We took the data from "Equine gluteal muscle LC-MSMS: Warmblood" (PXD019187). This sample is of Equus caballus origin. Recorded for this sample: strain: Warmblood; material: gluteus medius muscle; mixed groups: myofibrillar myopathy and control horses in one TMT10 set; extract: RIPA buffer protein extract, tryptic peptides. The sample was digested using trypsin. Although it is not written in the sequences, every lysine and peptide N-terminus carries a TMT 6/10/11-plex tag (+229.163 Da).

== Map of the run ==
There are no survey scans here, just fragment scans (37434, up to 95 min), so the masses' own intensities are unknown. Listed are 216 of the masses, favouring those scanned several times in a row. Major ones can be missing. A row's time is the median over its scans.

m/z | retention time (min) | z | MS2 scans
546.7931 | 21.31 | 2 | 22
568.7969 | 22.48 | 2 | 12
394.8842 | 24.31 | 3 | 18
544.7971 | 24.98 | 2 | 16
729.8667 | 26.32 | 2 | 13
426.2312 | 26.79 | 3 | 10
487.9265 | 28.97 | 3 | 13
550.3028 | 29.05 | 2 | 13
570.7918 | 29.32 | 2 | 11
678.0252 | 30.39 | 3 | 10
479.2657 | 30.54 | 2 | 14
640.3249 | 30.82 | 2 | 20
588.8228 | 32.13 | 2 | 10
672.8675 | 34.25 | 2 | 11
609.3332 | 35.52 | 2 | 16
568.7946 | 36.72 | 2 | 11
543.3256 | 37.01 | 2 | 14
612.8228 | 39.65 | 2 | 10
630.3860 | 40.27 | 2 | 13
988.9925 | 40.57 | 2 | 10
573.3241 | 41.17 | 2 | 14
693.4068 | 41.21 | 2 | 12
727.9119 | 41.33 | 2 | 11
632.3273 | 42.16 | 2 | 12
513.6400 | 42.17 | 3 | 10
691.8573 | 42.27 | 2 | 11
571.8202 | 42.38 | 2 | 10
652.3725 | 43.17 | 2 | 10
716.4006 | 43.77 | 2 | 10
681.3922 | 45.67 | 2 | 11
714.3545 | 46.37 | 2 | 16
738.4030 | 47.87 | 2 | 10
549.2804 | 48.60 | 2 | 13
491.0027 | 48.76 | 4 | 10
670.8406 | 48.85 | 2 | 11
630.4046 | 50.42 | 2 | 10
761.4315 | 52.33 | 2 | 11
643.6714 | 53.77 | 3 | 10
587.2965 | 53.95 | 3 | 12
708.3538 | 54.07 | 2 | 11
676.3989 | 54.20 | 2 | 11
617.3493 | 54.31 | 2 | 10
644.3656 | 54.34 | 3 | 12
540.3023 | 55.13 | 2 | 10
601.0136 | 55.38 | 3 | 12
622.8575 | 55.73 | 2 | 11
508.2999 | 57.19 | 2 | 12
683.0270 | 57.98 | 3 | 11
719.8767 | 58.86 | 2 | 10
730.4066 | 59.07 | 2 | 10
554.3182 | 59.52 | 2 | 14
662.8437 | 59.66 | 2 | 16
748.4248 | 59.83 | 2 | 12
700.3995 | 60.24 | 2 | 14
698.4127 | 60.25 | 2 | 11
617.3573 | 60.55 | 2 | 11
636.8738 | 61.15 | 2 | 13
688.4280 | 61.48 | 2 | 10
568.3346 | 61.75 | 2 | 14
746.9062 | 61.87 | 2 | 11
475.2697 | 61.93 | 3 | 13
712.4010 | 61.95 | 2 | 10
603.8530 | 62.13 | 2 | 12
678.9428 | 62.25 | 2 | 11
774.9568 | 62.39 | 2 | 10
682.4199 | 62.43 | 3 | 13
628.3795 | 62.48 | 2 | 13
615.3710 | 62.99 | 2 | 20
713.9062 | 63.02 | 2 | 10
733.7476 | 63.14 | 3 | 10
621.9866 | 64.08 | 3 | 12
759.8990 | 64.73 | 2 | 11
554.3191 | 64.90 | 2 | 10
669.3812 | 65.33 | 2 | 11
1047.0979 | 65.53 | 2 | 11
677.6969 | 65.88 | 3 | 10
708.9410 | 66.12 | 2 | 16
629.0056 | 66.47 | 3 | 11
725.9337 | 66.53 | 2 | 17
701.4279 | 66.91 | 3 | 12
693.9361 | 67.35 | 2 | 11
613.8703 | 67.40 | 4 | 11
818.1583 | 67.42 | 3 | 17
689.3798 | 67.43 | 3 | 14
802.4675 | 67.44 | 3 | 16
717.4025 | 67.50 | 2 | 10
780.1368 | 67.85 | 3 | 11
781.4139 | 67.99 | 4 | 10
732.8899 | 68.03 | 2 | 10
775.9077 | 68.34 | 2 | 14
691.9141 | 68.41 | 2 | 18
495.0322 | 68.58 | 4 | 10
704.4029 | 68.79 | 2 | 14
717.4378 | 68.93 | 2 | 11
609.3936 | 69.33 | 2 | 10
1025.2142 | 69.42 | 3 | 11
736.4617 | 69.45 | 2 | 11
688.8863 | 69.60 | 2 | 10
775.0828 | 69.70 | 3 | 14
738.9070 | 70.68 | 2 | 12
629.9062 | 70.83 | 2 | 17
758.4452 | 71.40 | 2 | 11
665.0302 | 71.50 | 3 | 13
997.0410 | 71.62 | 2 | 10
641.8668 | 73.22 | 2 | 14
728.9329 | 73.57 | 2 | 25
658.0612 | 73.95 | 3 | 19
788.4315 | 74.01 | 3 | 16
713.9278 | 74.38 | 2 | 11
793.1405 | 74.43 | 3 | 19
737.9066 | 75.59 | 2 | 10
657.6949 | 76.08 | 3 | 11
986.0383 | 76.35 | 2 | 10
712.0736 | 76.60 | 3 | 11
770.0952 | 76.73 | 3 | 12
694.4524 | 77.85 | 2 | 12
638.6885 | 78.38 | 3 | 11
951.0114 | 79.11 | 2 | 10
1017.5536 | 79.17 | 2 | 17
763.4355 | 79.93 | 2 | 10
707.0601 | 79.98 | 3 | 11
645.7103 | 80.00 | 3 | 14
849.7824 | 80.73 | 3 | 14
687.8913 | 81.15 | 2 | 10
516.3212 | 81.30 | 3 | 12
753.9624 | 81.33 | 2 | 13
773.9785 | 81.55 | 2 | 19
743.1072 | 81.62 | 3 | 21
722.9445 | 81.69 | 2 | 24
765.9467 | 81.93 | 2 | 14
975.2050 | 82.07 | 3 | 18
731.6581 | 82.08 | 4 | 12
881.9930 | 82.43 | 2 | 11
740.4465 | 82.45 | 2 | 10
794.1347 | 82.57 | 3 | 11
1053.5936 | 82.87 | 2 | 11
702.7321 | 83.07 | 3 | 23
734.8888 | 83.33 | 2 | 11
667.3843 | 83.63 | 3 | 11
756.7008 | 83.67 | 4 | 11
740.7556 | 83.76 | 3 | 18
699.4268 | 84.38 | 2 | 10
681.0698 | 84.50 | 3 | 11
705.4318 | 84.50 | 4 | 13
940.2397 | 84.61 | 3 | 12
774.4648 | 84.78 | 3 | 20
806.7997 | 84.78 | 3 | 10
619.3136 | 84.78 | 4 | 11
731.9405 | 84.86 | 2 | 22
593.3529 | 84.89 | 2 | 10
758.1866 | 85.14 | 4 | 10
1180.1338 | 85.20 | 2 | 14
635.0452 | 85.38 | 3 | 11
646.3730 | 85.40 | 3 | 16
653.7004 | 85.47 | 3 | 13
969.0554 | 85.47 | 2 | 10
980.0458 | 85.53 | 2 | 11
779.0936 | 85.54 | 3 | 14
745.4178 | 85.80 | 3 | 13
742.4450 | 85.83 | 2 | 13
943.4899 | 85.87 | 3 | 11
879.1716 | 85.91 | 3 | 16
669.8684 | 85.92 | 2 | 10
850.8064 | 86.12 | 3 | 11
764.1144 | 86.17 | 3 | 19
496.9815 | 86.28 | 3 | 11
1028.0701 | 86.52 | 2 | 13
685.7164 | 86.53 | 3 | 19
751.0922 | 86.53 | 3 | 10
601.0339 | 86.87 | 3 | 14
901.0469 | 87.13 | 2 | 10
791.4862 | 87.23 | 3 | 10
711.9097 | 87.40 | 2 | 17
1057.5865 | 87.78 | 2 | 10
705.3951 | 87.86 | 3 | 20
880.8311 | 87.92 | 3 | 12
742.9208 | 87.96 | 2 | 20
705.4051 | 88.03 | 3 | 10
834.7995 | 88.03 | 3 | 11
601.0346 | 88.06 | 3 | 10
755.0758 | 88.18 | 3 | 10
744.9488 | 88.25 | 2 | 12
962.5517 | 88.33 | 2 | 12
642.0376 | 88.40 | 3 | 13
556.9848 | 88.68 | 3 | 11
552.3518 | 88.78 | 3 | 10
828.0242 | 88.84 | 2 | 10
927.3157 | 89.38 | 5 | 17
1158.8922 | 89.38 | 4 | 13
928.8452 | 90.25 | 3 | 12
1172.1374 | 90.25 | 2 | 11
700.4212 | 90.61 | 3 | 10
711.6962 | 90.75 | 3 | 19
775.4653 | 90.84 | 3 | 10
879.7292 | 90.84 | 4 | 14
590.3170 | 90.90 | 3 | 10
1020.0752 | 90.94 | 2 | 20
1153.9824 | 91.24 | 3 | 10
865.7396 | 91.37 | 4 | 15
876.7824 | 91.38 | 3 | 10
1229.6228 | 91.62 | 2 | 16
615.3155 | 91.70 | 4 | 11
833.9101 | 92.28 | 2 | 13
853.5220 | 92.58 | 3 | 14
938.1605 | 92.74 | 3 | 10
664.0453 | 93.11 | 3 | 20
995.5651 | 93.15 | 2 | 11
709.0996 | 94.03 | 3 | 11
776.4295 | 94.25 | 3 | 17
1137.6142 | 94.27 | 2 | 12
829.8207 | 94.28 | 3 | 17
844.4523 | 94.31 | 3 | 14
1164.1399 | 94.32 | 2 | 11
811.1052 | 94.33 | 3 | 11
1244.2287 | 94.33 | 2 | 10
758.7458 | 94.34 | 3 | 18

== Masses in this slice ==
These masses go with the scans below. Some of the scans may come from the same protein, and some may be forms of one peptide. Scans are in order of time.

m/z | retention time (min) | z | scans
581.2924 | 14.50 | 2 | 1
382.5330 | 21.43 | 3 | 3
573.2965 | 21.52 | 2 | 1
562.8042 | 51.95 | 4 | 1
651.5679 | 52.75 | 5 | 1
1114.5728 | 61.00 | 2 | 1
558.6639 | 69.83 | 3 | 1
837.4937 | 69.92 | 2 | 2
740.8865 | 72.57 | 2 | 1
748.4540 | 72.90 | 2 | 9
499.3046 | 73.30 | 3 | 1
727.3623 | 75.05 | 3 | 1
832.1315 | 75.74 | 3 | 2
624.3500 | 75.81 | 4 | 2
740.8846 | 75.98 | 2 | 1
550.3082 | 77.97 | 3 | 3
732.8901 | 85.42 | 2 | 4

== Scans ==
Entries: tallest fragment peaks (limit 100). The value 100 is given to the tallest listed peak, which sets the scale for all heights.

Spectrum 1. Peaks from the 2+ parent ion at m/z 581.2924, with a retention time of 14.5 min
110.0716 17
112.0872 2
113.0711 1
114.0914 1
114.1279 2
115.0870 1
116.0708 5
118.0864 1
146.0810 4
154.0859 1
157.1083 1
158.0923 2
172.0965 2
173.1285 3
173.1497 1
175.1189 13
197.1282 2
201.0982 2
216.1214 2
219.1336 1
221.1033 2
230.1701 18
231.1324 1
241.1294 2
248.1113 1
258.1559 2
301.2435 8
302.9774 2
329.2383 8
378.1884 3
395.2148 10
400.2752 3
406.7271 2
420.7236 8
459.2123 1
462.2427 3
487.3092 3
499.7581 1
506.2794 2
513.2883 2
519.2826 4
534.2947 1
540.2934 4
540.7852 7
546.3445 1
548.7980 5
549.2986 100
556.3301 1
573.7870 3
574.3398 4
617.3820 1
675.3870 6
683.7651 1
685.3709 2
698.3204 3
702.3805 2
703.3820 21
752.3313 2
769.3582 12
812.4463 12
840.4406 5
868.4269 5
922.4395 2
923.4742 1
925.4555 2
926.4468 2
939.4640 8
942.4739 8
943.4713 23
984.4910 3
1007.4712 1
Explained peaks: 175.1189 is y(1) +R, 459.2123 is y(3) +HM(ox), 329.2383 is b(1) +V, 400.2752 is b(2) +A, 487.3092 is b(3) +S, 574.3398 is b(4) +S, 703.3820 is b(5) +E, 840.4406 is b(6) +H, 420.7236 is b(6)++, 157.1083 is y(1)-H2O, 158.0923 is y(1)-NH3, 258.1559 is y(2)-CH4SO, 395.2148 is y(3)-CH4SO, 698.3204 is y(6)-CH4SO, 769.3582 is y(7)-CH4SO, 556.3301 is b(4)-H2O, 685.3709 is b(5)-H2O, 923.4742 is b(7)-CH4SO, 301.2435 is a(1), 546.3445 is a(4), 675.3870 is a(5), 812.4463 is a(6), 549.2986 is precursor-CH4SO++, 110.0716 is imm H, 112.0872 is imm R-NH3, 230.1701 is cleaved tag
Proposed peptide: VASSEHM(ox)R
Certainty: 0.99
Source protein: Myomesin 2 (MYOM2, F7AS17)

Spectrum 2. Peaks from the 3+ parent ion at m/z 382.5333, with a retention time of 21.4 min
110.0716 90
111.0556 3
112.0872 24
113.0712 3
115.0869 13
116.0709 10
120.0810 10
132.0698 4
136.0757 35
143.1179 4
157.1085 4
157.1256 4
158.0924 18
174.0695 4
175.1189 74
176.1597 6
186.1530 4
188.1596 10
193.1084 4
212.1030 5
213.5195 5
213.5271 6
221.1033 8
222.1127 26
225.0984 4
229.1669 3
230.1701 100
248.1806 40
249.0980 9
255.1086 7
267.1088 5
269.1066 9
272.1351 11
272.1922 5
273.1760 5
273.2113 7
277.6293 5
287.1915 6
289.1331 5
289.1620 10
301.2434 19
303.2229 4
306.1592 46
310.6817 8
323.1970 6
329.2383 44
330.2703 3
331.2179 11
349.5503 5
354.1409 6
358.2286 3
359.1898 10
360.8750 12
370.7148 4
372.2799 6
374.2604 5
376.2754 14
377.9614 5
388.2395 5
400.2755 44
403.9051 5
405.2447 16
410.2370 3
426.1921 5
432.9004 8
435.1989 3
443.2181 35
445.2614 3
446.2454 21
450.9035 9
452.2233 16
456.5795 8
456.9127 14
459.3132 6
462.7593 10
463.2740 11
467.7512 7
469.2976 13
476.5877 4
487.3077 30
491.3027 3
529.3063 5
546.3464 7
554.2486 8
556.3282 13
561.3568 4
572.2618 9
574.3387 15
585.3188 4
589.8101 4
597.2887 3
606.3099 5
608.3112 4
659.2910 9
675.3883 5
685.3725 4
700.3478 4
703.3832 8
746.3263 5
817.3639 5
Compared with scan 1, this peptide measures about 15.99 Da lighter. Shared peaks include that scan's b(1), b(2), b(3), b(4), b(5) and y(1). Shifted by that mass: scan 1's y(3) to 443.2181.
Explained peaks: 175.1189 is y(1) +R, 306.1592 is y(2) +M, 443.2181 is y(3) +H, 222.1127 is y(3)++, 572.2618 is y(4) +E, 659.2910 is y(5) +S, 746.3263 is y(6) +S, 817.3639 is y(7) +A, 329.2383 is b(1) +V, 400.2755 is b(2) +A, 487.3077 is b(3) +S, 574.3387 is b(4) +S, 703.3832 is b(5) +E, 157.1085 is y(1)-H2O, 158.0924 is y(1)-NH3, 289.1331 is y(2)-NH3, 426.1921 is y(3)-NH3, 554.2486 is y(4)-H2O, 277.6293 is y(4)-H2O++, 469.2976 is b(3)-H2O, 556.3282 is b(4)-H2O, 685.3725 is b(5)-H2O, 301.2434 is a(1), 372.2799 is a(2), 459.3132 is a(3), 546.3464 is a(4), 675.3883 is a(5), 249.0980 is internal EH-H2O, 267.1088 is internal EH, 269.1066 is internal HM, 354.1409 is internal SEH, 110.0716 is imm H, 112.0872 is imm R-NH3, 230.1701 is cleaved tag
Proposed peptide: VASSEHMR
Certainty: 0.99
Source protein: Myomesin 2 (MYOM2, F7AS17)

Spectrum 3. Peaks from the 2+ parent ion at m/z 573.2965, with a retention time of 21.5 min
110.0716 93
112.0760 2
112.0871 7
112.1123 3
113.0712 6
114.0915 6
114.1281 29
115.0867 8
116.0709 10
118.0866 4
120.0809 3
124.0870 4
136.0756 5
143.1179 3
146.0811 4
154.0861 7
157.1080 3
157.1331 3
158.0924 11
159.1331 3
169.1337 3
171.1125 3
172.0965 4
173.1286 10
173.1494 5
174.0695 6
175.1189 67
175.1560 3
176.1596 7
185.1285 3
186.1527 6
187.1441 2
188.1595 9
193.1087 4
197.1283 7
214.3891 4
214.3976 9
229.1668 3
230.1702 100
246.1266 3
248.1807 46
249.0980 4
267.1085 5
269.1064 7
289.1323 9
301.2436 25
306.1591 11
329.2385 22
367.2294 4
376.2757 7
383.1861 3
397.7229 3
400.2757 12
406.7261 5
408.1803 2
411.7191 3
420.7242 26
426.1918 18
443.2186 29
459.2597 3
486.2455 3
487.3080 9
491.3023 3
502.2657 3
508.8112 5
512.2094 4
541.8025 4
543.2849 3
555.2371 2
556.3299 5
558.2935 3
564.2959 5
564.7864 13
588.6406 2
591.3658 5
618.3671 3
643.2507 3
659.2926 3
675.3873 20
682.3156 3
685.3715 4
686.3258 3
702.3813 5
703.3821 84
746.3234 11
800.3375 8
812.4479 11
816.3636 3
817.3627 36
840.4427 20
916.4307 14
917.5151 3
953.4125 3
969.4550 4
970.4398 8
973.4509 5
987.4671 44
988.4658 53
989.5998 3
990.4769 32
Same neutral mass as scan 2, at another charge and at about the same time. Recurring here: that scan's b(3), b(5), y(1), y(2), y(3), y(5), y(6) and y(7).
Explained peaks: 175.1189 is y(1) +R, 306.1591 is y(2) +M, 443.2186 is y(3) +H, 659.2926 is y(5) +SE, 746.3234 is y(6) +S, 817.3627 is y(7) +A, 329.2385 is b(1) +V, 400.2757 is b(2) +A, 487.3080 is b(3) +S, 703.3821 is b(5) +SE, 840.4427 is b(6) +H, 420.7242 is b(6)++, 486.2455 is b(7)++ +M, 157.1080 is y(1)-H2O, 158.0924 is y(1)-NH3, 289.1323 is y(2)-NH3, 426.1918 is y(3)-NH3, 555.2371 is y(4)-NH3, 800.3375 is y(7)-NH3, 556.3299 is b(4)-H2O, 685.3715 is b(5)-H2O, 411.7191 is b(6)-H2O++, 301.2436 is a(1), 675.3873 is a(5), 812.4479 is a(6), 564.2959 is precursor-H2O++, 564.7864 is precursor-NH3++, 249.0980 is internal EH-H2O, 267.1085 is internal EH, 269.1064 is internal HM, 110.0716 is imm H, 112.0871 is imm R-NH3, 230.1702 is cleaved tag
Proposed peptide: VASSEHMR
Certainty: 0.99
Source protein: Myomesin 2 (MYOM2, F7AS17)

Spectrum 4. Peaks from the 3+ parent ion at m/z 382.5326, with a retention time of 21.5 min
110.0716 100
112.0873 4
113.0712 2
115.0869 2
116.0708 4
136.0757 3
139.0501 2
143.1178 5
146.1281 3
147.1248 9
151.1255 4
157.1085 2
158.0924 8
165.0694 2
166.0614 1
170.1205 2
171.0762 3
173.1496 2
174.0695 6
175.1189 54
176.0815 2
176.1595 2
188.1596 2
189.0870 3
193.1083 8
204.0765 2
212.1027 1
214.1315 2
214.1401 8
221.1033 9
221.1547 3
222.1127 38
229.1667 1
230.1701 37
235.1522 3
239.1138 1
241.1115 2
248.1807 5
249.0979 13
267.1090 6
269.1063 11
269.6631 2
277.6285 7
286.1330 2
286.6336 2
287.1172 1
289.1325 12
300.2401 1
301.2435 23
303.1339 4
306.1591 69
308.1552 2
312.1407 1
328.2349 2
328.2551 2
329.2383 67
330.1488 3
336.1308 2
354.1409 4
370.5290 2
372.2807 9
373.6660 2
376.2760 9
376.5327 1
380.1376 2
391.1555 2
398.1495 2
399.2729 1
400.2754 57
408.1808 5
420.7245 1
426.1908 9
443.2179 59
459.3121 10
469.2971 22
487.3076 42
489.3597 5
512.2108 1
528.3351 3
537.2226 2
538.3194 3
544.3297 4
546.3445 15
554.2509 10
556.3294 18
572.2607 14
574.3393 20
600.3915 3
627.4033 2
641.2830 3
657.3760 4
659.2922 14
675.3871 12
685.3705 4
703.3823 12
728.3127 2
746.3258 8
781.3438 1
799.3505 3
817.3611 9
Same precursor as scan 2 and at about the same time. Recurring here: scan 2's y(1), y(2), y(3), y(3)++, y(4), y(5), y(6) and y(7).
Explained peaks: 175.1189 is y(1) +R, 306.1591 is y(2) +M, 443.2179 is y(3) +H, 222.1127 is y(3)++, 572.2607 is y(4) +E, 286.6336 is y(4)++, 659.2922 is y(5) +S, 330.1488 is y(5)++, 746.3258 is y(6) +S, 373.6660 is y(6)++, 817.3611 is y(7) +A, 329.2383 is b(1) +V, 400.2754 is b(2) +A, 487.3076 is b(3) +S, 574.3393 is b(4) +S, 703.3823 is b(5) +E, 420.7245 is b(6)++ +H, 157.1085 is y(1)-H2O, 158.0924 is y(1)-NH3, 289.1325 is y(2)-NH3, 426.1908 is y(3)-NH3, 554.2509 is y(4)-H2O, 277.6285 is y(4)-H2O++, 641.2830 is y(5)-H2O, 728.3127 is y(6)-H2O, 799.3505 is y(7)-H2O, 469.2971 is b(3)-H2O, 556.3294 is b(4)-H2O, 685.3705 is b(5)-H2O, 301.2435 is a(1), 372.2807 is a(2), 459.3121 is a(3), 546.3445 is a(4), 675.3871 is a(5), 376.5327 is precursor-H2O+++, 239.1138 is internal EH-CO, 241.1115 is internal HM-CO, 249.0979 is internal EH-H2O, 267.1090 is internal EH, 269.1063 is internal HM, 336.1308 is internal SEH-H2O, 354.1409 is internal SEH, 380.1376 is internal EHM-H2O, 398.1495 is internal EHM, 110.0716 is imm H, 112.0873 is imm R-NH3, 230.1701 is cleaved tag
Proposed peptide: VASSEHMR
Certainty: 0.99
Source protein: Myomesin 2 (MYOM2, F7AS17)

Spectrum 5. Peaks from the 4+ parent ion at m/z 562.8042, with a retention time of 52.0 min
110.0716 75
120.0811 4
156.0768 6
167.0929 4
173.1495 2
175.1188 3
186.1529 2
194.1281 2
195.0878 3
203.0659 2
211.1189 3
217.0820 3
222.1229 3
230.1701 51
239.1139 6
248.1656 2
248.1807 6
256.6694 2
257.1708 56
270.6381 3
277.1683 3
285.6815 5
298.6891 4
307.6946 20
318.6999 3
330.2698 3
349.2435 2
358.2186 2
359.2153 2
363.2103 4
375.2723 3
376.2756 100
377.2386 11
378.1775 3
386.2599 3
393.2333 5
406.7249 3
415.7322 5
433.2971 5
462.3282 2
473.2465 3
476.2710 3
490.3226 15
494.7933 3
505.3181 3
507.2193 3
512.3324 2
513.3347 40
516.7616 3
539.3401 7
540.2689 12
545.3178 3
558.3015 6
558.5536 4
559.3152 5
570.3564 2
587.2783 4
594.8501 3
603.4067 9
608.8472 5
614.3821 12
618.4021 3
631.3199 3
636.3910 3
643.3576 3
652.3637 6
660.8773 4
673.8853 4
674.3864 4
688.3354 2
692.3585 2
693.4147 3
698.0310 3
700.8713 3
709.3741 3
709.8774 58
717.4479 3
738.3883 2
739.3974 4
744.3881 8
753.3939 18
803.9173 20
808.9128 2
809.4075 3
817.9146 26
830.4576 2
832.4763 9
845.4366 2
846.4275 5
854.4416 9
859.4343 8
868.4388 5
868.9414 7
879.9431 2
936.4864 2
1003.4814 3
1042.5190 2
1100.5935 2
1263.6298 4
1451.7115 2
Explained peaks: 376.2756 is y(1) +K, 513.3347 is y(2) +H, 257.1708 is y(2)++, 614.3821 is y(3) +T, 307.6946 is y(3)++, 830.4576 is y(5) +SE, 415.7322 is y(5)++, 473.2465 is y(6)++ +D, 516.7616 is y(7)++ +S, 879.9431 is y(13)++, 936.4864 is y(14)++ +I, 377.2386 is b(1) +F, 490.3226 is b(2) +I, 603.4067 is b(3) +I, 717.4479 is b(4) +N, 832.4763 is b(5) +D, 494.7933 is b(6)++ +R, 559.3152 is b(7)++ +E, 608.8472 is b(8)++ +V, 652.3637 is b(9)++ +S, 709.8774 is b(10)++ +D, 753.3939 is b(11)++ +S, 817.9146 is b(12)++ +E, 868.4388 is b(13)++ +T, 298.6891 is y(3)-H2O++, 363.2103 is y(4)-H2O++, 406.7249 is y(5)-H2O++, 1100.5935 is b(7)-NH3, 643.3576 is b(9)-H2O++, 700.8713 is b(10)-H2O++, 744.3881 is b(11)-H2O++, 808.9128 is b(12)-H2O++, 809.4075 is b(12)-NH3++, 859.4343 is b(13)-H2O++, 349.2435 is a(1), 462.3282 is a(2), 558.3015 is precursor-H2O++++, 558.5536 is precursor-NH3++++, 203.0659 is internal SD, 211.1189 is internal TH-CO, 217.0820 is internal SE, 239.1139 is internal TH, 110.0716 is imm H, 120.0811 is imm F, 230.1701 is cleaved tag, 868.9414 is b(13)++ isotope
Proposed peptide: FIINDREVSDSETHK
Certainty: 0.99
Source protein: Myomesin 2 (MYOM2, F7AS17)

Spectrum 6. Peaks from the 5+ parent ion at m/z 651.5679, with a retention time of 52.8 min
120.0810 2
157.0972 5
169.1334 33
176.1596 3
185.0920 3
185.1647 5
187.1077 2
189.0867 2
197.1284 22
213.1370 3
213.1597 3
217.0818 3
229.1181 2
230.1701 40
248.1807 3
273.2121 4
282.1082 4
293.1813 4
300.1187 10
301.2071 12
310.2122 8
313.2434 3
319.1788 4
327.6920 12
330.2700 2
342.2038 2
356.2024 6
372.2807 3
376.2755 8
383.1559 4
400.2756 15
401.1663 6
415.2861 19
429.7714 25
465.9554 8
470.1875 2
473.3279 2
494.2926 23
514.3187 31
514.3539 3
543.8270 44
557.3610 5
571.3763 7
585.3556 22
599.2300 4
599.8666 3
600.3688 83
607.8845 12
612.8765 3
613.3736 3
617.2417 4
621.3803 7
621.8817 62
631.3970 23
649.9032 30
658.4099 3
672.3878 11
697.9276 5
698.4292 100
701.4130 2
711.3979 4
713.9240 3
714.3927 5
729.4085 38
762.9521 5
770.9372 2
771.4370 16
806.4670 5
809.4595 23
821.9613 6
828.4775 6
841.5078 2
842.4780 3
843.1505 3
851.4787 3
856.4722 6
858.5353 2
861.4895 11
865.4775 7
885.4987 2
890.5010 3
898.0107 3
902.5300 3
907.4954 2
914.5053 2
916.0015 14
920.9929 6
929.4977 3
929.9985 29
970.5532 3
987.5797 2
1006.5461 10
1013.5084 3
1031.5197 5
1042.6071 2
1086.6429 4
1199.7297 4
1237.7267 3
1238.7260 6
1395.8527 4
Explained peaks: 376.2755 is y(1) +K, 631.3970 is y(4) +PGT, 858.5353 is y(6) +AR, 429.7714 is y(6)++, 987.5797 is y(7) +E, 494.2926 is y(7)++, 1086.6429 is y(8) +V, 543.8270 is y(8)++, 1199.7297 is y(9) +L, 600.3688 is y(9)++, 649.9032 is y(10)++ +V, 1395.8527 is y(11) +P, 698.4292 is y(11)++, 465.9554 is y(11)+++, 762.9521 is y(12)++ +E, 806.4670 is y(13)++ +S, 914.5053 is y(15)++ +DT, 1006.5461 is y(17)++ +PS, 809.4595 is y(19)+++ +GK, 842.4780 is y(20)+++ +V, 861.4895 is y(21)+++ +G, 890.5010 is y(22)+++ +S, 301.2071 is b(1) +A, 400.2756 is b(2) +V, 514.3187 is b(3) +N, 585.3556 is b(4) +A, 672.3878 is b(5) +S, 729.4085 is b(6) +G, 828.4775 is b(7) +V, 885.4987 is b(8) +G, 621.8817 is b(9)++ +K, 713.9240 is b(11)++ +PS, 771.4370 is b(12)++ +D, 821.9613 is b(13)++ +T, 865.4775 is b(14)++ +S, 929.9985 is b(15)++ +E, 907.4954 is b(23)+++, 841.5078 is y(6)-NH3, 970.5532 is y(7)-NH3, 711.3979 is b(6)-H2O, 612.8765 is b(9)-H2O++, 856.4722 is b(14)-H2O++, 920.9929 is b(15)-H2O++, 273.2121 is a(1), 372.2807 is a(2), 557.3610 is a(4), 701.4130 is a(6), 157.0972 is internal GV, 169.1334 is internal PV-CO, 185.0920 is internal PS, 185.1647 is internal VL-CO, 189.0867 is internal TS, 197.1284 is internal PV, 213.1597 is internal VL, 217.0818 is internal DT, 229.1181 is internal VE, 282.1082 is internal PSD-H2O, 300.1187 is internal PSD, 310.2122 is internal PVL, 342.2038 is internal LVE, 401.1663 is internal PSDT, 415.2861 is internal GK, 514.3539 is internal VGK, 571.3763 is internal GVGK, 617.2417 is internal PSDTSE, 230.1701 is cleaved tag, 613.3736 is b(9)-H2O++ isotope
Proposed peptide: AVNASGVGKPSDTSEPVLVEARPGTK
Certainty: 0.99
Source protein: Myomesin 2 (MYOM2, F7AS17)

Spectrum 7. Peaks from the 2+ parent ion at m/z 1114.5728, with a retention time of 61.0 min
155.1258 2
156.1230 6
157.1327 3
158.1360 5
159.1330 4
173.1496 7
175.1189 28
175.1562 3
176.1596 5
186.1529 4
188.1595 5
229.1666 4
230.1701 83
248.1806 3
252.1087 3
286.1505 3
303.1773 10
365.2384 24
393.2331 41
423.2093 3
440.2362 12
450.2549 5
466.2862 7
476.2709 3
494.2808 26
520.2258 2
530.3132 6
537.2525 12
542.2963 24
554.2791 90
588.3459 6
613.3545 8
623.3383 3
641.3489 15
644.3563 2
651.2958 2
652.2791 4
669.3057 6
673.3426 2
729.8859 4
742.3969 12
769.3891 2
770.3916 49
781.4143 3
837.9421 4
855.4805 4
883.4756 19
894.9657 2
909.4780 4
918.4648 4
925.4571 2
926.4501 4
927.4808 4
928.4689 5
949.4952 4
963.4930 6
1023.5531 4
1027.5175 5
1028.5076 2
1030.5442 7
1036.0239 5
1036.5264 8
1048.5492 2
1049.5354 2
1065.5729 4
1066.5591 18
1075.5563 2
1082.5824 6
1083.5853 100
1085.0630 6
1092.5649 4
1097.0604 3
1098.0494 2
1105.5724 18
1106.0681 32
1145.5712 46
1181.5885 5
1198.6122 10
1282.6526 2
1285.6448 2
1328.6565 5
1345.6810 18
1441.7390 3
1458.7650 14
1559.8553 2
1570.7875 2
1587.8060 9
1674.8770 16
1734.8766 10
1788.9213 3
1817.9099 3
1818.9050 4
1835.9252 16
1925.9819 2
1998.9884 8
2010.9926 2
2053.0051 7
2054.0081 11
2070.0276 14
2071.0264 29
Explained peaks: 175.1189 is y(1) +R, 303.1773 is y(2) +Q, 440.2362 is y(3) +H, 554.2791 is y(4) +N, 669.3057 is y(5) +D, 1083.5853 is y(7) +GK, 542.2963 is y(7)++, 1198.6122 is y(8) +D, 1345.6810 is y(9) +F, 673.3426 is y(9)++, 1458.7650 is y(10) +I, 729.8859 is y(10)++, 1587.8060 is y(11) +E, 1734.8766 is y(12) +F, 1835.9252 is y(13) +T, 918.4648 is y(13)++, 393.2331 is b(1) +Y, 494.2808 is b(2) +T, 641.3489 is b(3) +F, 770.3916 is b(4) +E, 883.4756 is b(5) +I, 1030.5442 is b(6) +F, 1145.5712 is b(7) +D, 1559.8553 is b(9) +GK, 1674.8770 is b(10) +D, 837.9421 is b(10)++, 1788.9213 is b(11) +N, 894.9657 is b(11)++, 1925.9819 is b(12) +H, 963.4930 is b(12)++, 1027.5175 is b(13)++ +Q, 286.1505 is y(2)-NH3, 423.2093 is y(3)-NH3, 537.2525 is y(4)-NH3, 651.2958 is y(5)-H2O, 652.2791 is y(5)-NH3, 1065.5729 is y(7)-H2O, 1066.5591 is y(7)-NH3, 1181.5885 is y(8)-NH3, 1328.6565 is y(9)-NH3, 1441.7390 is y(10)-NH3, 1570.7875 is y(11)-NH3, 1817.9099 is y(13)-H2O, 1818.9050 is y(13)-NH3, 476.2709 is b(2)-H2O, 623.3383 is b(3)-H2O, 365.2384 is a(1), 466.2862 is a(2), 613.3545 is a(3), 742.3969 is a(4), 855.4805 is a(5), 1105.5724 is precursor-H2O++, 1106.0681 is precursor-NH3++, 252.1087 is internal NH, 530.3132 is internal DGK, 644.3563 is internal GKDN, 230.1701 is cleaved tag
Proposed peptide: YTFEIFDGKDNHQR
Certainty: 0.99
Source protein: Myomesin 2 (MYOM2, F7AS17)

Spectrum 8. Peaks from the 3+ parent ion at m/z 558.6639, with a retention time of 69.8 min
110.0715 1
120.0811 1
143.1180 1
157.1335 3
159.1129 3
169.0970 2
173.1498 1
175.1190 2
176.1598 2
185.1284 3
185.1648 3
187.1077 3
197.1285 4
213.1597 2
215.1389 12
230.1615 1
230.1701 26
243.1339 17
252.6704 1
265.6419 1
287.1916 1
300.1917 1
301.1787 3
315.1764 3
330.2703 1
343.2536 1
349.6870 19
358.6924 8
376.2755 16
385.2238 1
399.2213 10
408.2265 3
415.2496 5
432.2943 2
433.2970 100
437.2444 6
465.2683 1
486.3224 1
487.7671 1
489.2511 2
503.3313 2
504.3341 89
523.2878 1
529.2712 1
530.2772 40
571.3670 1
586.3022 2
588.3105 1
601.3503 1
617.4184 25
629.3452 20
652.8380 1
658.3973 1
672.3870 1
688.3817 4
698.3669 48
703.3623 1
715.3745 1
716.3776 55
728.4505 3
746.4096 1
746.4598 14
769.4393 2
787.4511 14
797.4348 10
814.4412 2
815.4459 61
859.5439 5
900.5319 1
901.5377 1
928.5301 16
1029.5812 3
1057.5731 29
Explained peaks: 376.2755 is y(1) +K, 433.2970 is y(2) +G, 504.3341 is y(3) +A, 252.6704 is y(3)++, 617.4184 is y(4) +I, 746.4598 is y(5) +E, 859.5439 is y(6) +L, 287.1916 is b(1) +G, 415.2496 is b(2) +Q, 530.2772 is b(3) +D, 629.3452 is b(4) +V, 716.3776 is b(5) +S, 815.4459 is b(6) +V, 928.5301 is b(7) +L, 1057.5731 is b(8) +E, 486.3224 is y(3)-H2O, 728.4505 is y(5)-H2O, 698.3669 is b(5)-H2O, 797.4348 is b(6)-H2O, 601.3503 is a(4), 688.3817 is a(5), 787.4511 is a(6), 900.5319 is a(7), 1029.5812 is a(8), 157.1335 is internal IA-CO, 159.1129 is internal VS-CO, 169.0970 is internal VS-H2O, 185.1284 is internal IA, 185.1648 is internal VL-CO, 187.1077 is internal VS, 213.1597 is internal VL, 215.1389 is internal LE-CO, 243.1339 is internal LE, 300.1917 is internal SVL, 230.1701 is cleaved tag, 901.5377 is a(7) isotope
Proposed peptide: GQDVSVLEIAGK
Certainty: 0.99
Source protein: Myomesin 2 (MYOM2, F7AS17)

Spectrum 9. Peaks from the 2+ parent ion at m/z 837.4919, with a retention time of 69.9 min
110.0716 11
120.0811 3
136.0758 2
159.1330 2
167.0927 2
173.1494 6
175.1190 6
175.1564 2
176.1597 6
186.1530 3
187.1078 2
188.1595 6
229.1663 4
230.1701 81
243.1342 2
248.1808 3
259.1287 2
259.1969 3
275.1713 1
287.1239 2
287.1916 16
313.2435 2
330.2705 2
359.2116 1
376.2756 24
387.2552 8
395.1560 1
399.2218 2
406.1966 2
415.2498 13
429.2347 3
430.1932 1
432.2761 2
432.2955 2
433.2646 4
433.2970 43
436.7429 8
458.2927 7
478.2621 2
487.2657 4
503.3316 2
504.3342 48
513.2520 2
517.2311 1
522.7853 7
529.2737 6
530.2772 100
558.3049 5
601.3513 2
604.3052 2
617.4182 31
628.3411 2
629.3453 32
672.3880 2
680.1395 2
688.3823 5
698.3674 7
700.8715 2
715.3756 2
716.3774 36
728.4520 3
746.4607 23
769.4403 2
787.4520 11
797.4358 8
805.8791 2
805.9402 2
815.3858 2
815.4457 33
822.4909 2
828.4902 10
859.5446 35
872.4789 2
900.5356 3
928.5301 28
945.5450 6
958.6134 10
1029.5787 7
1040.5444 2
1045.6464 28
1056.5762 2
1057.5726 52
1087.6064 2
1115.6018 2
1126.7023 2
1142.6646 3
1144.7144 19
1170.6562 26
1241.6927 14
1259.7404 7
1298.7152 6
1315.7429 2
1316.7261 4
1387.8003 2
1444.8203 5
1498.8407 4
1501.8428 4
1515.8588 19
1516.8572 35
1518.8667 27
The same neutral mass as scan 8, at another charge and at about the same time. Shared peaks include scan 8's b(7), b(8), y(1), y(2), y(3), y(4), y(5) and y(6).
Explained peaks: 376.2756 is y(1) +K, 433.2970 is y(2) +G, 504.3342 is y(3) +A, 617.4182 is y(4) +I, 746.4607 is y(5) +E, 859.5446 is y(6) +L, 958.6134 is y(7) +V, 1045.6464 is y(8) +S, 1144.7144 is y(9) +V, 1259.7404 is y(10) +D, 1387.8003 is y(11) +Q, 287.1916 is b(1) +G, 415.2498 is b(2) +Q, 530.2772 is b(3) +D, 629.3453 is b(4) +V, 716.3774 is b(5) +S, 815.4457 is b(6) +V, 928.5301 is b(7) +L, 1057.5726 is b(8) +E, 1170.6562 is b(9) +I, 1241.6927 is b(10) +A, 1298.7152 is b(11) +G, 728.4520 is y(5)-H2O, 1126.7023 is y(9)-H2O, 513.2520 is b(3)-NH3, 698.3674 is b(5)-H2O, 797.4358 is b(6)-H2O, 1040.5444 is b(8)-NH3, 259.1969 is a(1), 387.2552 is a(2), 601.3513 is a(4), 688.3823 is a(5), 787.4520 is a(6), 900.5356 is a(7), 1029.5787 is a(8), 1142.6646 is a(9), 828.4902 is precursor-H2O++, 187.1078 is internal VS, 243.1342 is internal LE, 429.2347 is internal SVLE, 430.1932 is internal QDVS, 230.1701 is cleaved tag
Proposed peptide: GQDVSVLEIAGK
Certainty: 0.99
Source protein: Myomesin 2 (MYOM2, F7AS17)

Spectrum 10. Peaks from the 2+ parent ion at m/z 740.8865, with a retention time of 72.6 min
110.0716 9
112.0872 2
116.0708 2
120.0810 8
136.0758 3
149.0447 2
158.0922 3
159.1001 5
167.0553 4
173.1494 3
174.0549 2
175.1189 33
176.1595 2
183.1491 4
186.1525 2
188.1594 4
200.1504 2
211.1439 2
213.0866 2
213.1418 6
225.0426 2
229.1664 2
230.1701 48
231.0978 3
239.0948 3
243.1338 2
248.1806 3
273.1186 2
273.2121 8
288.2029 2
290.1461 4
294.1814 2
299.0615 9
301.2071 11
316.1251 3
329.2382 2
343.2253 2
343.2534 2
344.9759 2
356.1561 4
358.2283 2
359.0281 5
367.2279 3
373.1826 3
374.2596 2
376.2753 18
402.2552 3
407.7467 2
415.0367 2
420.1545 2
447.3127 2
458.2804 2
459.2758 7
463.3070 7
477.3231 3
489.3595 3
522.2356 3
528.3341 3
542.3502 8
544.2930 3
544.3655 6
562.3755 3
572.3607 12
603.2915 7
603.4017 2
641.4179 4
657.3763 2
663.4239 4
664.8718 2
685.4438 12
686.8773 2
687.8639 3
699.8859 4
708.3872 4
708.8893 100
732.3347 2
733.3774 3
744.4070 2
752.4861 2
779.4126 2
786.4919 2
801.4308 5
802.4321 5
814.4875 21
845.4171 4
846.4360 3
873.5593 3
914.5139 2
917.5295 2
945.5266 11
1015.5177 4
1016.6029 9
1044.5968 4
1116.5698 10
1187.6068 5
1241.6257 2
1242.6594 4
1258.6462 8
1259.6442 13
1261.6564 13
Explained peaks: 175.1189 is y(1) +R, 290.1461 is y(2) +D, 301.2071 is b(1) +A, 402.2552 is b(2) +T, 459.2758 is b(3) +G, 572.3607 is b(4) +I, 685.4438 is b(5) +I, 814.4875 is b(6) +E, 945.5266 is b(7) +M, 1044.5968 is b(8) +V, 158.0922 is y(1)-NH3, 273.1186 is y(2)-NH3, 373.1826 is y(3)-CH4SO, 420.1545 is y(3)-NH3, 603.2915 is y(5)-CH4SO, 732.3347 is y(6)-CH4SO, 845.4171 is y(7)-CH4SO, 1015.5177 is y(9)-CH4SO, 1116.5698 is y(10)-CH4SO, 1242.6594 is b(10)-CH4SO, 273.2121 is a(1), 374.2596 is a(2), 544.3655 is a(4), 786.4919 is a(6), 917.5295 is a(7), 1016.6029 is a(8), 708.8893 is precursor-CH4SO++, 112.0872 is imm R-NH3, 230.1701 is cleaved tag
Proposed peptide: ATGIIEMVM(ox)DR
Certainty: 0.99
Source protein: Myomesin 2 (MYOM2, F7AS17)
Likely co-fragmented peptide: QADLSGITEEAPLTVSK (3+), giving 376.2753 is y(1), 463.3070 is y(2), 544.2930 is b(3), 562.3755 is y(3), 657.3763 is b(4), 663.4239 is y(4), 744.4070 is b(5), 801.4308 is b(6), 873.5593 is y(6), 914.5139 is b(7)

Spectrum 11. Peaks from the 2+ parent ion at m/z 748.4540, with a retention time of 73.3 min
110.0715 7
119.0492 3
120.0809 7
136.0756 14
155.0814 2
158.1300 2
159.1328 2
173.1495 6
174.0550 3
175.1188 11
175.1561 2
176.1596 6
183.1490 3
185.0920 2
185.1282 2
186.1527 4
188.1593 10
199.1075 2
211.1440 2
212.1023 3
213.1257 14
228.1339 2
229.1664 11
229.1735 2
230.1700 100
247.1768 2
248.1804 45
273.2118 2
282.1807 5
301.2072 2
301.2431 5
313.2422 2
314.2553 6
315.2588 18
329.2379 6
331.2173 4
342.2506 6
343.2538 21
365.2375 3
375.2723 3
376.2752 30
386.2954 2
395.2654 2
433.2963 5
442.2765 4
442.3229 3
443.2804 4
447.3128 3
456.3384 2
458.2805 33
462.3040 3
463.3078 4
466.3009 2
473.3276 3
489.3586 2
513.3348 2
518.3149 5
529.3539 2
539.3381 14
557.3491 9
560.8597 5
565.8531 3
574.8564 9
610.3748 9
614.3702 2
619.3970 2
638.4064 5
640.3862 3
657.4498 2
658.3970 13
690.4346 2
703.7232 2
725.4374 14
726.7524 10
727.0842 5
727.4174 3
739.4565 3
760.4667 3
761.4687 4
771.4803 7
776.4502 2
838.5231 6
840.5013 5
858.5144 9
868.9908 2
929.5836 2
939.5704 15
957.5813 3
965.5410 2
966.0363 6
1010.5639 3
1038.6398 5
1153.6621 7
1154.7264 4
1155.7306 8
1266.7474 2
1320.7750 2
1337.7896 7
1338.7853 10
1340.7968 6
Explained peaks: 376.2752 is y(1) +K, 539.3381 is y(2) +Y, 638.4064 is y(3) +V, 725.4374 is y(4) +S, 838.5231 is y(5) +I, 939.5704 is y(6) +T, 1038.6398 is y(7) +V, 1153.6621 is y(8) +D, 343.2538 is b(1) +I, 458.2805 is b(2) +D, 557.3491 is b(3) +V, 658.3970 is b(4) +T, 771.4803 is b(5) +I, 858.5144 is b(6) +S, 957.5813 is b(7) +V, 640.3862 is b(4)-H2O, 840.5013 is b(6)-H2O, 315.2588 is a(1), 529.3539 is a(3), 929.5836 is a(7), 739.4565 is precursor-H2O++, 136.0756 is imm Y, 230.1700 is cleaved tag
Proposed peptide: IDVTISVYK
Certainty: 0.99
Source protein: Myomesin 2 (MYOM2, F7AS17)

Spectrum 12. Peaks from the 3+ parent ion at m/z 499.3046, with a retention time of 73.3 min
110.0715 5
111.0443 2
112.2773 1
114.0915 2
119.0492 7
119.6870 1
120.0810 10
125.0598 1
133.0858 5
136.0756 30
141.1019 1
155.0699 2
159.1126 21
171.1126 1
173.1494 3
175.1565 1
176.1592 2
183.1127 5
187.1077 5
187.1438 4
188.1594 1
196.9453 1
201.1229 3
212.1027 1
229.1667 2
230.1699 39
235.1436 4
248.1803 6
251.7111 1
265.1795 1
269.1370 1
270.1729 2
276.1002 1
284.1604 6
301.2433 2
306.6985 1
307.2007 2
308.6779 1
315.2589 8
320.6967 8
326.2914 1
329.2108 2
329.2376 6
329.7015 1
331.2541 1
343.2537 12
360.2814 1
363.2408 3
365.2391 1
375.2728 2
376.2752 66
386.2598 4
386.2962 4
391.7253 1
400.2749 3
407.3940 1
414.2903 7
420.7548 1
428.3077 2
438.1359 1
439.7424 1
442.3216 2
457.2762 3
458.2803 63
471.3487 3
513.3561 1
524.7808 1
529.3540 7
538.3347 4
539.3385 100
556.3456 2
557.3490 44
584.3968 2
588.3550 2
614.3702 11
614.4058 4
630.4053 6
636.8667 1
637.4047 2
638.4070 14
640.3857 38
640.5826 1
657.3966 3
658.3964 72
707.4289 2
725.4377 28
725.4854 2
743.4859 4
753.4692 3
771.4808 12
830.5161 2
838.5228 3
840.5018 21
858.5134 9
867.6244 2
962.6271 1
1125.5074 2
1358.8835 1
Same neutral mass as scan 11, in a different charge state and at about the same time. Shared peaks include scan 11's b(4), b(5), b(6), y(1), y(2), y(3), y(4) and y(5).
Explained peaks: 376.2752 is y(1) +K, 539.3385 is y(2) +Y, 270.1729 is y(2)++, 638.4070 is y(3) +V, 725.4377 is y(4) +S, 838.5228 is y(5) +I, 343.2537 is b(1) +I, 458.2803 is b(2) +D, 557.3490 is b(3) +V, 658.3964 is b(4) +T, 771.4808 is b(5) +I, 858.5134 is b(6) +S, 707.4289 is y(4)-H2O, 640.3857 is b(4)-H2O, 753.4692 is b(5)-H2O, 840.5018 is b(6)-H2O, 315.2589 is a(1), 529.3540 is a(3), 630.4053 is a(4), 743.4859 is a(5), 830.5161 is a(6), 159.1126 is internal SV-CO, 183.1127 is internal VT-H2O, 187.1077 is internal SV, 201.1229 is internal VT, 136.0756 is imm Y, 230.1699 is cleaved tag
Proposed peptide: IDVTISVYK
Certainty: 0.99
Source protein: Myomesin 2 (MYOM2, F7AS17)

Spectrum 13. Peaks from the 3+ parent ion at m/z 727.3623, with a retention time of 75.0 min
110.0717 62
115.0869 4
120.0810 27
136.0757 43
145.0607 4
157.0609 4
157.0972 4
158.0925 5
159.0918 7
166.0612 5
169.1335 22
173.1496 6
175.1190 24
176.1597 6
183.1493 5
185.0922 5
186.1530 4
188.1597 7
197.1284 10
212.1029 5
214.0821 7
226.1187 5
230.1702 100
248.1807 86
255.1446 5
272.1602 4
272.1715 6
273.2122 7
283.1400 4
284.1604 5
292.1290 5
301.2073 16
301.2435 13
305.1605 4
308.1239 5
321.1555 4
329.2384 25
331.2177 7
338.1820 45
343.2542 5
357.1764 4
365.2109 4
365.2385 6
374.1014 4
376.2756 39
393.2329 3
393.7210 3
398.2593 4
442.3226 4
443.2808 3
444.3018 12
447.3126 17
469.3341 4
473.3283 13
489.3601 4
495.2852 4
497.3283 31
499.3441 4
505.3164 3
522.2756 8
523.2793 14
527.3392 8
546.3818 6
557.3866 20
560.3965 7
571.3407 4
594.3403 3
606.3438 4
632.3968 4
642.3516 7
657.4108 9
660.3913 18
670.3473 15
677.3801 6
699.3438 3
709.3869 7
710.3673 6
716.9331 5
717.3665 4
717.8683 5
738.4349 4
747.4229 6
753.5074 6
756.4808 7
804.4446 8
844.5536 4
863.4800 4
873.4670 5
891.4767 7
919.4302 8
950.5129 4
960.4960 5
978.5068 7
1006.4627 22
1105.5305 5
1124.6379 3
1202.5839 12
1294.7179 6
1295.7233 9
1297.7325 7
Explained peaks: 175.1190 is y(1) +R, 338.1820 is y(2) +Y, 699.3438 is y(5) +FVD, 919.4302 is y(7) +GY, 1006.4627 is y(8) +S, 1105.5305 is y(9) +V, 1202.5839 is y(10) +P, 301.2073 is b(1) +A, 398.2593 is b(2) +P, 497.3283 is b(3) +V, 660.3913 is b(4) +Y, 747.4229 is b(5) +S, 804.4446 is b(6) +G, 891.4767 is b(7) +S, 978.5068 is b(8) +S, 158.0925 is y(1)-NH3, 321.1555 is y(2)-NH3, 873.4670 is b(7)-H2O, 960.4960 is b(8)-H2O, 273.2122 is a(1), 469.3341 is a(3), 632.3968 is a(4), 863.4800 is a(7), 950.5129 is a(8), 284.1604 is internal SPV, 308.1239 is internal YSG, 120.0810 is imm F, 136.0757 is imm Y, 230.1702 is cleaved tag
Proposed peptide: APVYSGSSPVSGYFVDYR
Certainty: 0.99
Source protein: Myomesin 2 (MYOM2, F7AS17)

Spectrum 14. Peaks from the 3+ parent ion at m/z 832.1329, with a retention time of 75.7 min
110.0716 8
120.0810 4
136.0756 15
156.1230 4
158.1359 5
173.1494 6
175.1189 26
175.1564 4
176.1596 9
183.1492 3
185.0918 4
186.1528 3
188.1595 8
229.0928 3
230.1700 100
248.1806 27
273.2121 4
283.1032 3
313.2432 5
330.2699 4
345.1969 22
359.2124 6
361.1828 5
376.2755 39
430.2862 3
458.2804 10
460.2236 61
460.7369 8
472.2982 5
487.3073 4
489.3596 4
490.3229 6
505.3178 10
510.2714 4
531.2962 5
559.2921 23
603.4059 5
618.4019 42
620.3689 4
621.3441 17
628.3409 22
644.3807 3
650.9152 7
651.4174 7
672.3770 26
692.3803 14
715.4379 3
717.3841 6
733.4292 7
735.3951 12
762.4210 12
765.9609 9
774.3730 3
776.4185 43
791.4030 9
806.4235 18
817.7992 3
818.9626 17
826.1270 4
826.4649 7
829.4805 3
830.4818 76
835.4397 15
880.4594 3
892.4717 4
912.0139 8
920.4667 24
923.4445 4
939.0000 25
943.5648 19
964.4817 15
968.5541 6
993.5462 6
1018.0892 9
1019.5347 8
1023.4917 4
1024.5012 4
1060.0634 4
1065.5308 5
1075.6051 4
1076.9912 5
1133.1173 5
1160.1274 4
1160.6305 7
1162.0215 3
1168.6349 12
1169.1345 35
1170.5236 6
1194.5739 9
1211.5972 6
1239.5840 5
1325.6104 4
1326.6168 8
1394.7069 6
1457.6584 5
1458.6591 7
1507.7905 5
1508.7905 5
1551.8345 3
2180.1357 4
Explained peaks: 376.2755 is y(1) +K, 505.3178 is y(2) +E, 618.4019 is y(3) +L, 733.4292 is y(4) +D, 830.4818 is y(5) +P, 943.5648 is y(6) +L, 650.9152 is y(7)++ +K, 715.4379 is y(8)++ +E, 765.9609 is y(9)++ +T, 912.0139 is y(11)++ +YE, 968.5541 is y(12)++ +L, 1018.0892 is y(13)++ +V, 1075.6051 is y(14)++ +D, 345.1969 is b(1) +D, 460.2236 is b(2) +D, 559.2921 is b(3) +V, 672.3770 is b(4) +L, 835.4397 is b(5) +Y, 964.4817 is b(6) +E, 1065.5308 is b(7) +T, 1194.5739 is b(8) +E, 1551.8345 is b(9) +K, 776.4185 is b(9)++, 939.0000 is b(12)++ +LPD, 1060.0634 is b(14)++ +LE, 487.3073 is y(2)-H2O, 531.2962 is a(3), 644.3807 is a(4), 826.1270 is precursor-H2O+++, 826.4649 is precursor-NH3+++, 136.0756 is imm Y, 230.1700 is cleaved tag, 651.4174 is y(7)++ isotope
Proposed peptide: DDVLYETEKLPDLEK
Certainty: 0.99
Source protein: Myomesin 2 (MYOM2, F7AS17)

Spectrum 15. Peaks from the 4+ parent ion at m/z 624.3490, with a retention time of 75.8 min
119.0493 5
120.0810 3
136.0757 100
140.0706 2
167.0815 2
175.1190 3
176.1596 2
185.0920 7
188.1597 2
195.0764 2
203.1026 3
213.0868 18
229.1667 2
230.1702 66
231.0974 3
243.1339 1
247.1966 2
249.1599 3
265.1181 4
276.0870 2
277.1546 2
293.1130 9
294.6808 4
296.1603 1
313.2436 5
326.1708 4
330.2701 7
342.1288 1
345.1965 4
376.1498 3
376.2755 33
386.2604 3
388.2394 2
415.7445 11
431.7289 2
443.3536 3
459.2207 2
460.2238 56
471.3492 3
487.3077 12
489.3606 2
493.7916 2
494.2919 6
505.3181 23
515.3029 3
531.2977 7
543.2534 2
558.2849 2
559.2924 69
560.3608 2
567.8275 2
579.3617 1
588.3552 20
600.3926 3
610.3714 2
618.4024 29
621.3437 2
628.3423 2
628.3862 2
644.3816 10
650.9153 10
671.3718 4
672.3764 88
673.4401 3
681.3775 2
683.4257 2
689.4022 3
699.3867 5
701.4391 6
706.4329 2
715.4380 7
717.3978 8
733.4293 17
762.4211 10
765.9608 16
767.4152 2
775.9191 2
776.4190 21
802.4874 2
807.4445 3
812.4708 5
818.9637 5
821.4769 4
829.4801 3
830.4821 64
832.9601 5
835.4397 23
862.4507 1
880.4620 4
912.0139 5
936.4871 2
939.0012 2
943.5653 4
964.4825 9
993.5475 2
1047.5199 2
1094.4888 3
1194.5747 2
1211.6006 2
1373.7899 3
The same neutral mass as scan 14, at another charge and at about the same time. Shared peaks include scan 14's y(3), y(4), y(5), y(6), y(7)++, y(8)++, y(9)++ and y(11)++.
Explained peaks: 376.2755 is y(1) +K, 505.3181 is y(2) +E, 618.4024 is y(3) +L, 733.4293 is y(4) +D, 830.4821 is y(5) +P, 415.7445 is y(5)++, 943.5653 is y(6) +L, 650.9153 is y(7)++ +K, 715.4380 is y(8)++ +E, 765.9608 is y(9)++ +T, 912.0139 is y(11)++ +YE, 717.3978 is y(14)+++ +DVL, 345.1965 is b(1) +D, 460.2238 is b(2) +D, 559.2924 is b(3) +V, 672.3764 is b(4) +L, 835.4397 is b(5) +Y, 964.4825 is b(6) +E, 1194.5747 is b(8) +TE, 776.4190 is b(9)++ +K, 832.9601 is b(10)++ +L, 939.0012 is b(12)++ +PD, 487.3077 is y(2)-H2O, 600.3926 is y(3)-H2O, 812.4708 is y(5)-H2O, 706.4329 is y(8)-H2O++, 821.4769 is y(10)-H2O++, 1047.5199 is b(7)-H2O, 767.4152 is b(9)-H2O++, 531.2977 is a(3), 644.3816 is a(4), 807.4445 is a(5), 936.4871 is a(6), 185.0920 is internal PD-CO, 203.1026 is internal ET-CO, 213.0868 is internal PD, 231.0974 is internal ET, 243.1339 is internal LE, 249.1599 is internal LY-CO, 265.1181 is internal YE-CO, 277.1546 is internal LY, 293.1130 is internal YE, 326.1708 is internal LPD, 443.3536 is internal KL-CO, 471.3492 is internal KL, 588.3552 is internal TEK, 683.4257 is internal KLPD, 701.4391 is internal TEKL, 136.0757 is imm Y, 230.1702 is cleaved tag
Proposed peptide: DDVLYETEKLPDLEK
Certainty: 0.99
Source protein: Myomesin 2 (MYOM2, F7AS17)

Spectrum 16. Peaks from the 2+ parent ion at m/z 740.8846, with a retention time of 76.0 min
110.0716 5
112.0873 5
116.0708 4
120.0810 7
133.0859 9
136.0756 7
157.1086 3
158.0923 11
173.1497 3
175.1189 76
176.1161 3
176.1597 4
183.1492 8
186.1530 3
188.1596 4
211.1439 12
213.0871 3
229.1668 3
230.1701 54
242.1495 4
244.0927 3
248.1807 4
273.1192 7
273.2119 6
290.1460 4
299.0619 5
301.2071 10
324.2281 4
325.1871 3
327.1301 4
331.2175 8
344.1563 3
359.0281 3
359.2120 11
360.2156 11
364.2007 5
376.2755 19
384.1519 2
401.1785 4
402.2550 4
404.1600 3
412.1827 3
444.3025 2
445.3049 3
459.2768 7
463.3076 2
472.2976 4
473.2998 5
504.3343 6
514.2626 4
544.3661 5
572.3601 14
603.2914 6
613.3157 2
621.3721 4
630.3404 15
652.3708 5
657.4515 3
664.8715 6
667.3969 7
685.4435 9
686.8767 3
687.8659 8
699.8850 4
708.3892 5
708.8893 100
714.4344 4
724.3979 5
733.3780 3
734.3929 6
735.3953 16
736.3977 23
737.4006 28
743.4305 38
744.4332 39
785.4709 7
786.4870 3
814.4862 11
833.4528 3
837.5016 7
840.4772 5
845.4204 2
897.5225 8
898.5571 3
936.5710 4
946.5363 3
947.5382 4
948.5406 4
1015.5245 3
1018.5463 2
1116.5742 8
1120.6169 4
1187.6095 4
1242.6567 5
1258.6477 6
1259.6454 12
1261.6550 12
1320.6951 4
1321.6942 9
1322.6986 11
The same precursor as scan 10, but 3 min later. A modification may sit on another residue here, which would move the fragments between the two sites. The peaks in common include that scan's b(1), b(2), b(3), b(4), b(5), b(6), y(1) and y(2).
Explained peaks: 175.1189 is y(1) +R, 290.1460 is y(2) +D, 301.2071 is b(1) +A, 402.2550 is b(2) +T, 459.2768 is b(3) +G, 572.3601 is b(4) +I, 685.4435 is b(5) +I, 814.4862 is b(6) +E, 157.1086 is y(1)-H2O, 158.0923 is y(1)-NH3, 273.1192 is y(2)-NH3, 404.1600 is y(3)-NH3, 603.2914 is y(5)-CH4SO, 845.4204 is y(7)-CH4SO, 1015.5245 is y(9)-CH4SO, 1116.5742 is y(10)-CH4SO, 897.5225 is b(7)-CH4SO, 1242.6567 is b(10)-CH4SO, 273.2119 is a(1), 544.3661 is a(4), 657.4515 is a(5), 786.4870 is a(6), 708.8893 is precursor-CH4SO++, 112.0873 is imm R-NH3, 230.1701 is cleaved tag
Proposed peptide: ATGIIEM(ox)VMDR
Certainty: 0.95
Lower-ranked matches: ATGIIEMVM(ox)DR, probability 0.05
The site of the modification is ambiguous.
Source protein: Myomesin 2 (MYOM2, F7AS17)

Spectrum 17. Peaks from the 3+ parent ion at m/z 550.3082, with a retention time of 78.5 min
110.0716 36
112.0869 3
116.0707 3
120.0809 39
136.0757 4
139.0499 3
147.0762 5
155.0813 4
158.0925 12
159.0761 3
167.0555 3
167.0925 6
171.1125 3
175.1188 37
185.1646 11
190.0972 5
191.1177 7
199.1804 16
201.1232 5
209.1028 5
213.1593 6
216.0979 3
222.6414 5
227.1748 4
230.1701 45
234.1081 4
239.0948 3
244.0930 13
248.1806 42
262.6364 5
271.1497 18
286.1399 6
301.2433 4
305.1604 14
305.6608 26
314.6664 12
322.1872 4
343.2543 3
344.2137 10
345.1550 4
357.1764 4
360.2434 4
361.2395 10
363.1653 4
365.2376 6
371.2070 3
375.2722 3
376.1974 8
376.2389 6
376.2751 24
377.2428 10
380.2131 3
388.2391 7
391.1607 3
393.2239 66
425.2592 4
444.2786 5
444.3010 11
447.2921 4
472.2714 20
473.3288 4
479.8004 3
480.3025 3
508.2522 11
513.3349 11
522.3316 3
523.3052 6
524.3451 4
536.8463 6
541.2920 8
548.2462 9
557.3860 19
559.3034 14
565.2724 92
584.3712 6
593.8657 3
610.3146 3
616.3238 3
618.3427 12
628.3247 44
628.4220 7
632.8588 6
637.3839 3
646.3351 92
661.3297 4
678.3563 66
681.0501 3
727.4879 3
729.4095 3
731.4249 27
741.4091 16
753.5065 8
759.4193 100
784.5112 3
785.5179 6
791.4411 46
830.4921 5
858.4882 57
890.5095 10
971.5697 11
Explained peaks: 175.1188 is y(1) +R, 322.1872 is y(2) +F, 393.2239 is y(3) +A, 508.2522 is y(4) +D, 565.2724 is y(5) +G, 678.3563 is y(6) +I, 791.4411 is y(7) +L, 890.5095 is y(8) +V, 344.2137 is b(1) +N, 472.2714 is b(2) +Q, 559.3034 is b(3) +S, 646.3351 is b(4) +S, 759.4193 is b(5) +L, 858.4882 is b(6) +V, 971.5697 is b(7) +L, 158.0925 is y(1)-NH3, 305.1604 is y(2)-NH3, 376.1974 is y(3)-NH3, 548.2462 is y(5)-NH3, 661.3297 is y(6)-NH3, 541.2920 is b(3)-H2O, 628.3247 is b(4)-H2O, 741.4091 is b(5)-H2O, 444.2786 is a(2), 618.3427 is a(4), 731.4249 is a(5), 830.4921 is a(6), 171.1125 is internal IG, 185.1646 is internal LV-CO, 199.1804 is internal LI-CO, 201.1232 is internal SL, 213.1593 is internal LV, 216.0979 is internal QS, 227.1748 is internal LI, 244.0930 is internal GDA, 286.1399 is internal IGD, 357.1764 is internal IGDA, 391.1607 is internal GDAF, 112.0869 is imm R-NH3, 120.0809 is imm F, 230.1701 is cleaved tag
Proposed peptide: NQSSLVLIGDAFR
Certainty: 0.99
Source protein: Myomesin 2 (MYOM2, F7AS17)

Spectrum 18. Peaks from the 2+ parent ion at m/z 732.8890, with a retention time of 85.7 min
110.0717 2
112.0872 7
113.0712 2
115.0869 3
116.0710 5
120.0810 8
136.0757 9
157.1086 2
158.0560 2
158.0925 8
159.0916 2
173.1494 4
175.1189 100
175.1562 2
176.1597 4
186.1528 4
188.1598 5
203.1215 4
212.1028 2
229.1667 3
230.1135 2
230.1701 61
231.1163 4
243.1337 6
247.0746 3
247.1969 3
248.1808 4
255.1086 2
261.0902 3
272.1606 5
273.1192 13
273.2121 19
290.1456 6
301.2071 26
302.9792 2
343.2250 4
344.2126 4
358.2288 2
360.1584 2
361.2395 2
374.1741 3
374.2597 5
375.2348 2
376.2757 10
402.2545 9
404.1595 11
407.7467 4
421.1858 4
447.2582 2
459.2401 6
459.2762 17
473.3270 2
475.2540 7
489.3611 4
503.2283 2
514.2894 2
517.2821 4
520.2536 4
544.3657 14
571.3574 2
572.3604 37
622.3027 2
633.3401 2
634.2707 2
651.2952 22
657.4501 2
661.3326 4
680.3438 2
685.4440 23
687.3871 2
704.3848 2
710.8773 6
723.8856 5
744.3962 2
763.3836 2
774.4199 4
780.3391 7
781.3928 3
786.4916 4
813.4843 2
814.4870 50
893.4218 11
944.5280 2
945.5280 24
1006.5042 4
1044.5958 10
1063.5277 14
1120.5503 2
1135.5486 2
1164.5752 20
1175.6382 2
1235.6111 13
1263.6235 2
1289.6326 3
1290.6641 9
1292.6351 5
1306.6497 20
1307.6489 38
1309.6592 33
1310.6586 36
Relative to scan 16, this peptide measures about 15.99 Da lighter. Shared peaks include that scan's b(1), b(2), b(3), b(4), b(5), b(6), y(1) and y(2).
Explained peaks: 175.1189 is y(1) +R, 290.1456 is y(2) +D, 421.1858 is y(3) +M, 520.2536 is y(4) +V, 651.2952 is y(5) +M, 780.3391 is y(6) +E, 893.4218 is y(7) +I, 1006.5042 is y(8) +I, 1063.5277 is y(9) +G, 1164.5752 is y(10) +T, 301.2071 is b(1) +A, 402.2545 is b(2) +T, 459.2762 is b(3) +G, 572.3604 is b(4) +I, 685.4440 is b(5) +I, 814.4870 is b(6) +E, 945.5280 is b(7) +M, 1044.5958 is b(8) +V, 1175.6382 is b(9) +M, 1290.6641 is b(10) +D, 157.1086 is y(1)-H2O, 158.0925 is y(1)-NH3, 273.1192 is y(2)-NH3, 404.1595 is y(3)-NH3, 503.2283 is y(4)-NH3, 634.2707 is y(5)-NH3, 273.2121 is a(1), 374.2597 is a(2), 544.3657 is a(4), 657.4501 is a(5), 786.4916 is a(6), 723.8856 is precursor-H2O++, 203.1215 is internal MV-CO, 231.1163 is internal MV, 243.1337 is internal IE, 247.0746 is internal MD, 261.0902 is internal EM, 272.1606 is internal TGI, 360.1584 is internal EMV, 374.1741 is internal IEM, 112.0872 is imm R-NH3, 230.1701 is cleaved tag
Proposed peptide: ATGIIEMVMDR
Certainty: 0.99
Source protein: Myomesin 2 (MYOM2, F7AS17)

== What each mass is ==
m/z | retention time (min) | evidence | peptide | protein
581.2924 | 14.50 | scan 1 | VASSEHM(ox)R | MYOM2
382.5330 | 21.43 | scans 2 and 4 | VASSEHMR | MYOM2
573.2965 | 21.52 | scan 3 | VASSEHMR | MYOM2
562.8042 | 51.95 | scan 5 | FIINDREVSDSETHK | MYOM2
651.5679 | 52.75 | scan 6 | AVNASGVGKPSDTSEPVLVEARPGTK | MYOM2
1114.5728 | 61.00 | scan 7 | YTFEIFDGKDNHQR | MYOM2
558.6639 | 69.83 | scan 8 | GQDVSVLEIAGK | MYOM2
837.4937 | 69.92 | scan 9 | GQDVSVLEIAGK | MYOM2
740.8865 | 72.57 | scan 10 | ATGIIEMVM(ox)DR | MYOM2
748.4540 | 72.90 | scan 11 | IDVTISVYK | MYOM2
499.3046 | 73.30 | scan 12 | IDVTISVYK | MYOM2
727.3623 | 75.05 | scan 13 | APVYSGSSPVSGYFVDYR | MYOM2
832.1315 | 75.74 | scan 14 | DDVLYETEKLPDLEK | MYOM2
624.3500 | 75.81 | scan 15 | DDVLYETEKLPDLEK | MYOM2
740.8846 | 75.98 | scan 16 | ATGIIEM(ox)VMDR (site uncertain) | MYOM2
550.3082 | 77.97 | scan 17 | NQSSLVLIGDAFR | MYOM2
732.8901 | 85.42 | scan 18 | ATGIIEMVMDR | MYOM2

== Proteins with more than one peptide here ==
- Scans 1, 2, 3, 4, 5, 6, 7, 8, 9, 10, 11, 12, 13, 14, 15, 16, 17 and 18: 10 peptides of Myomesin 2 (MYOM2, F7AS17). These scans cover residues 835-852, 889-914, 1049-1063, 1069-1079, 1099-1111, 1166-1180, 1207-1218, 1297-1304, 1327-1340 and 1455-1463 of its 1488 residues.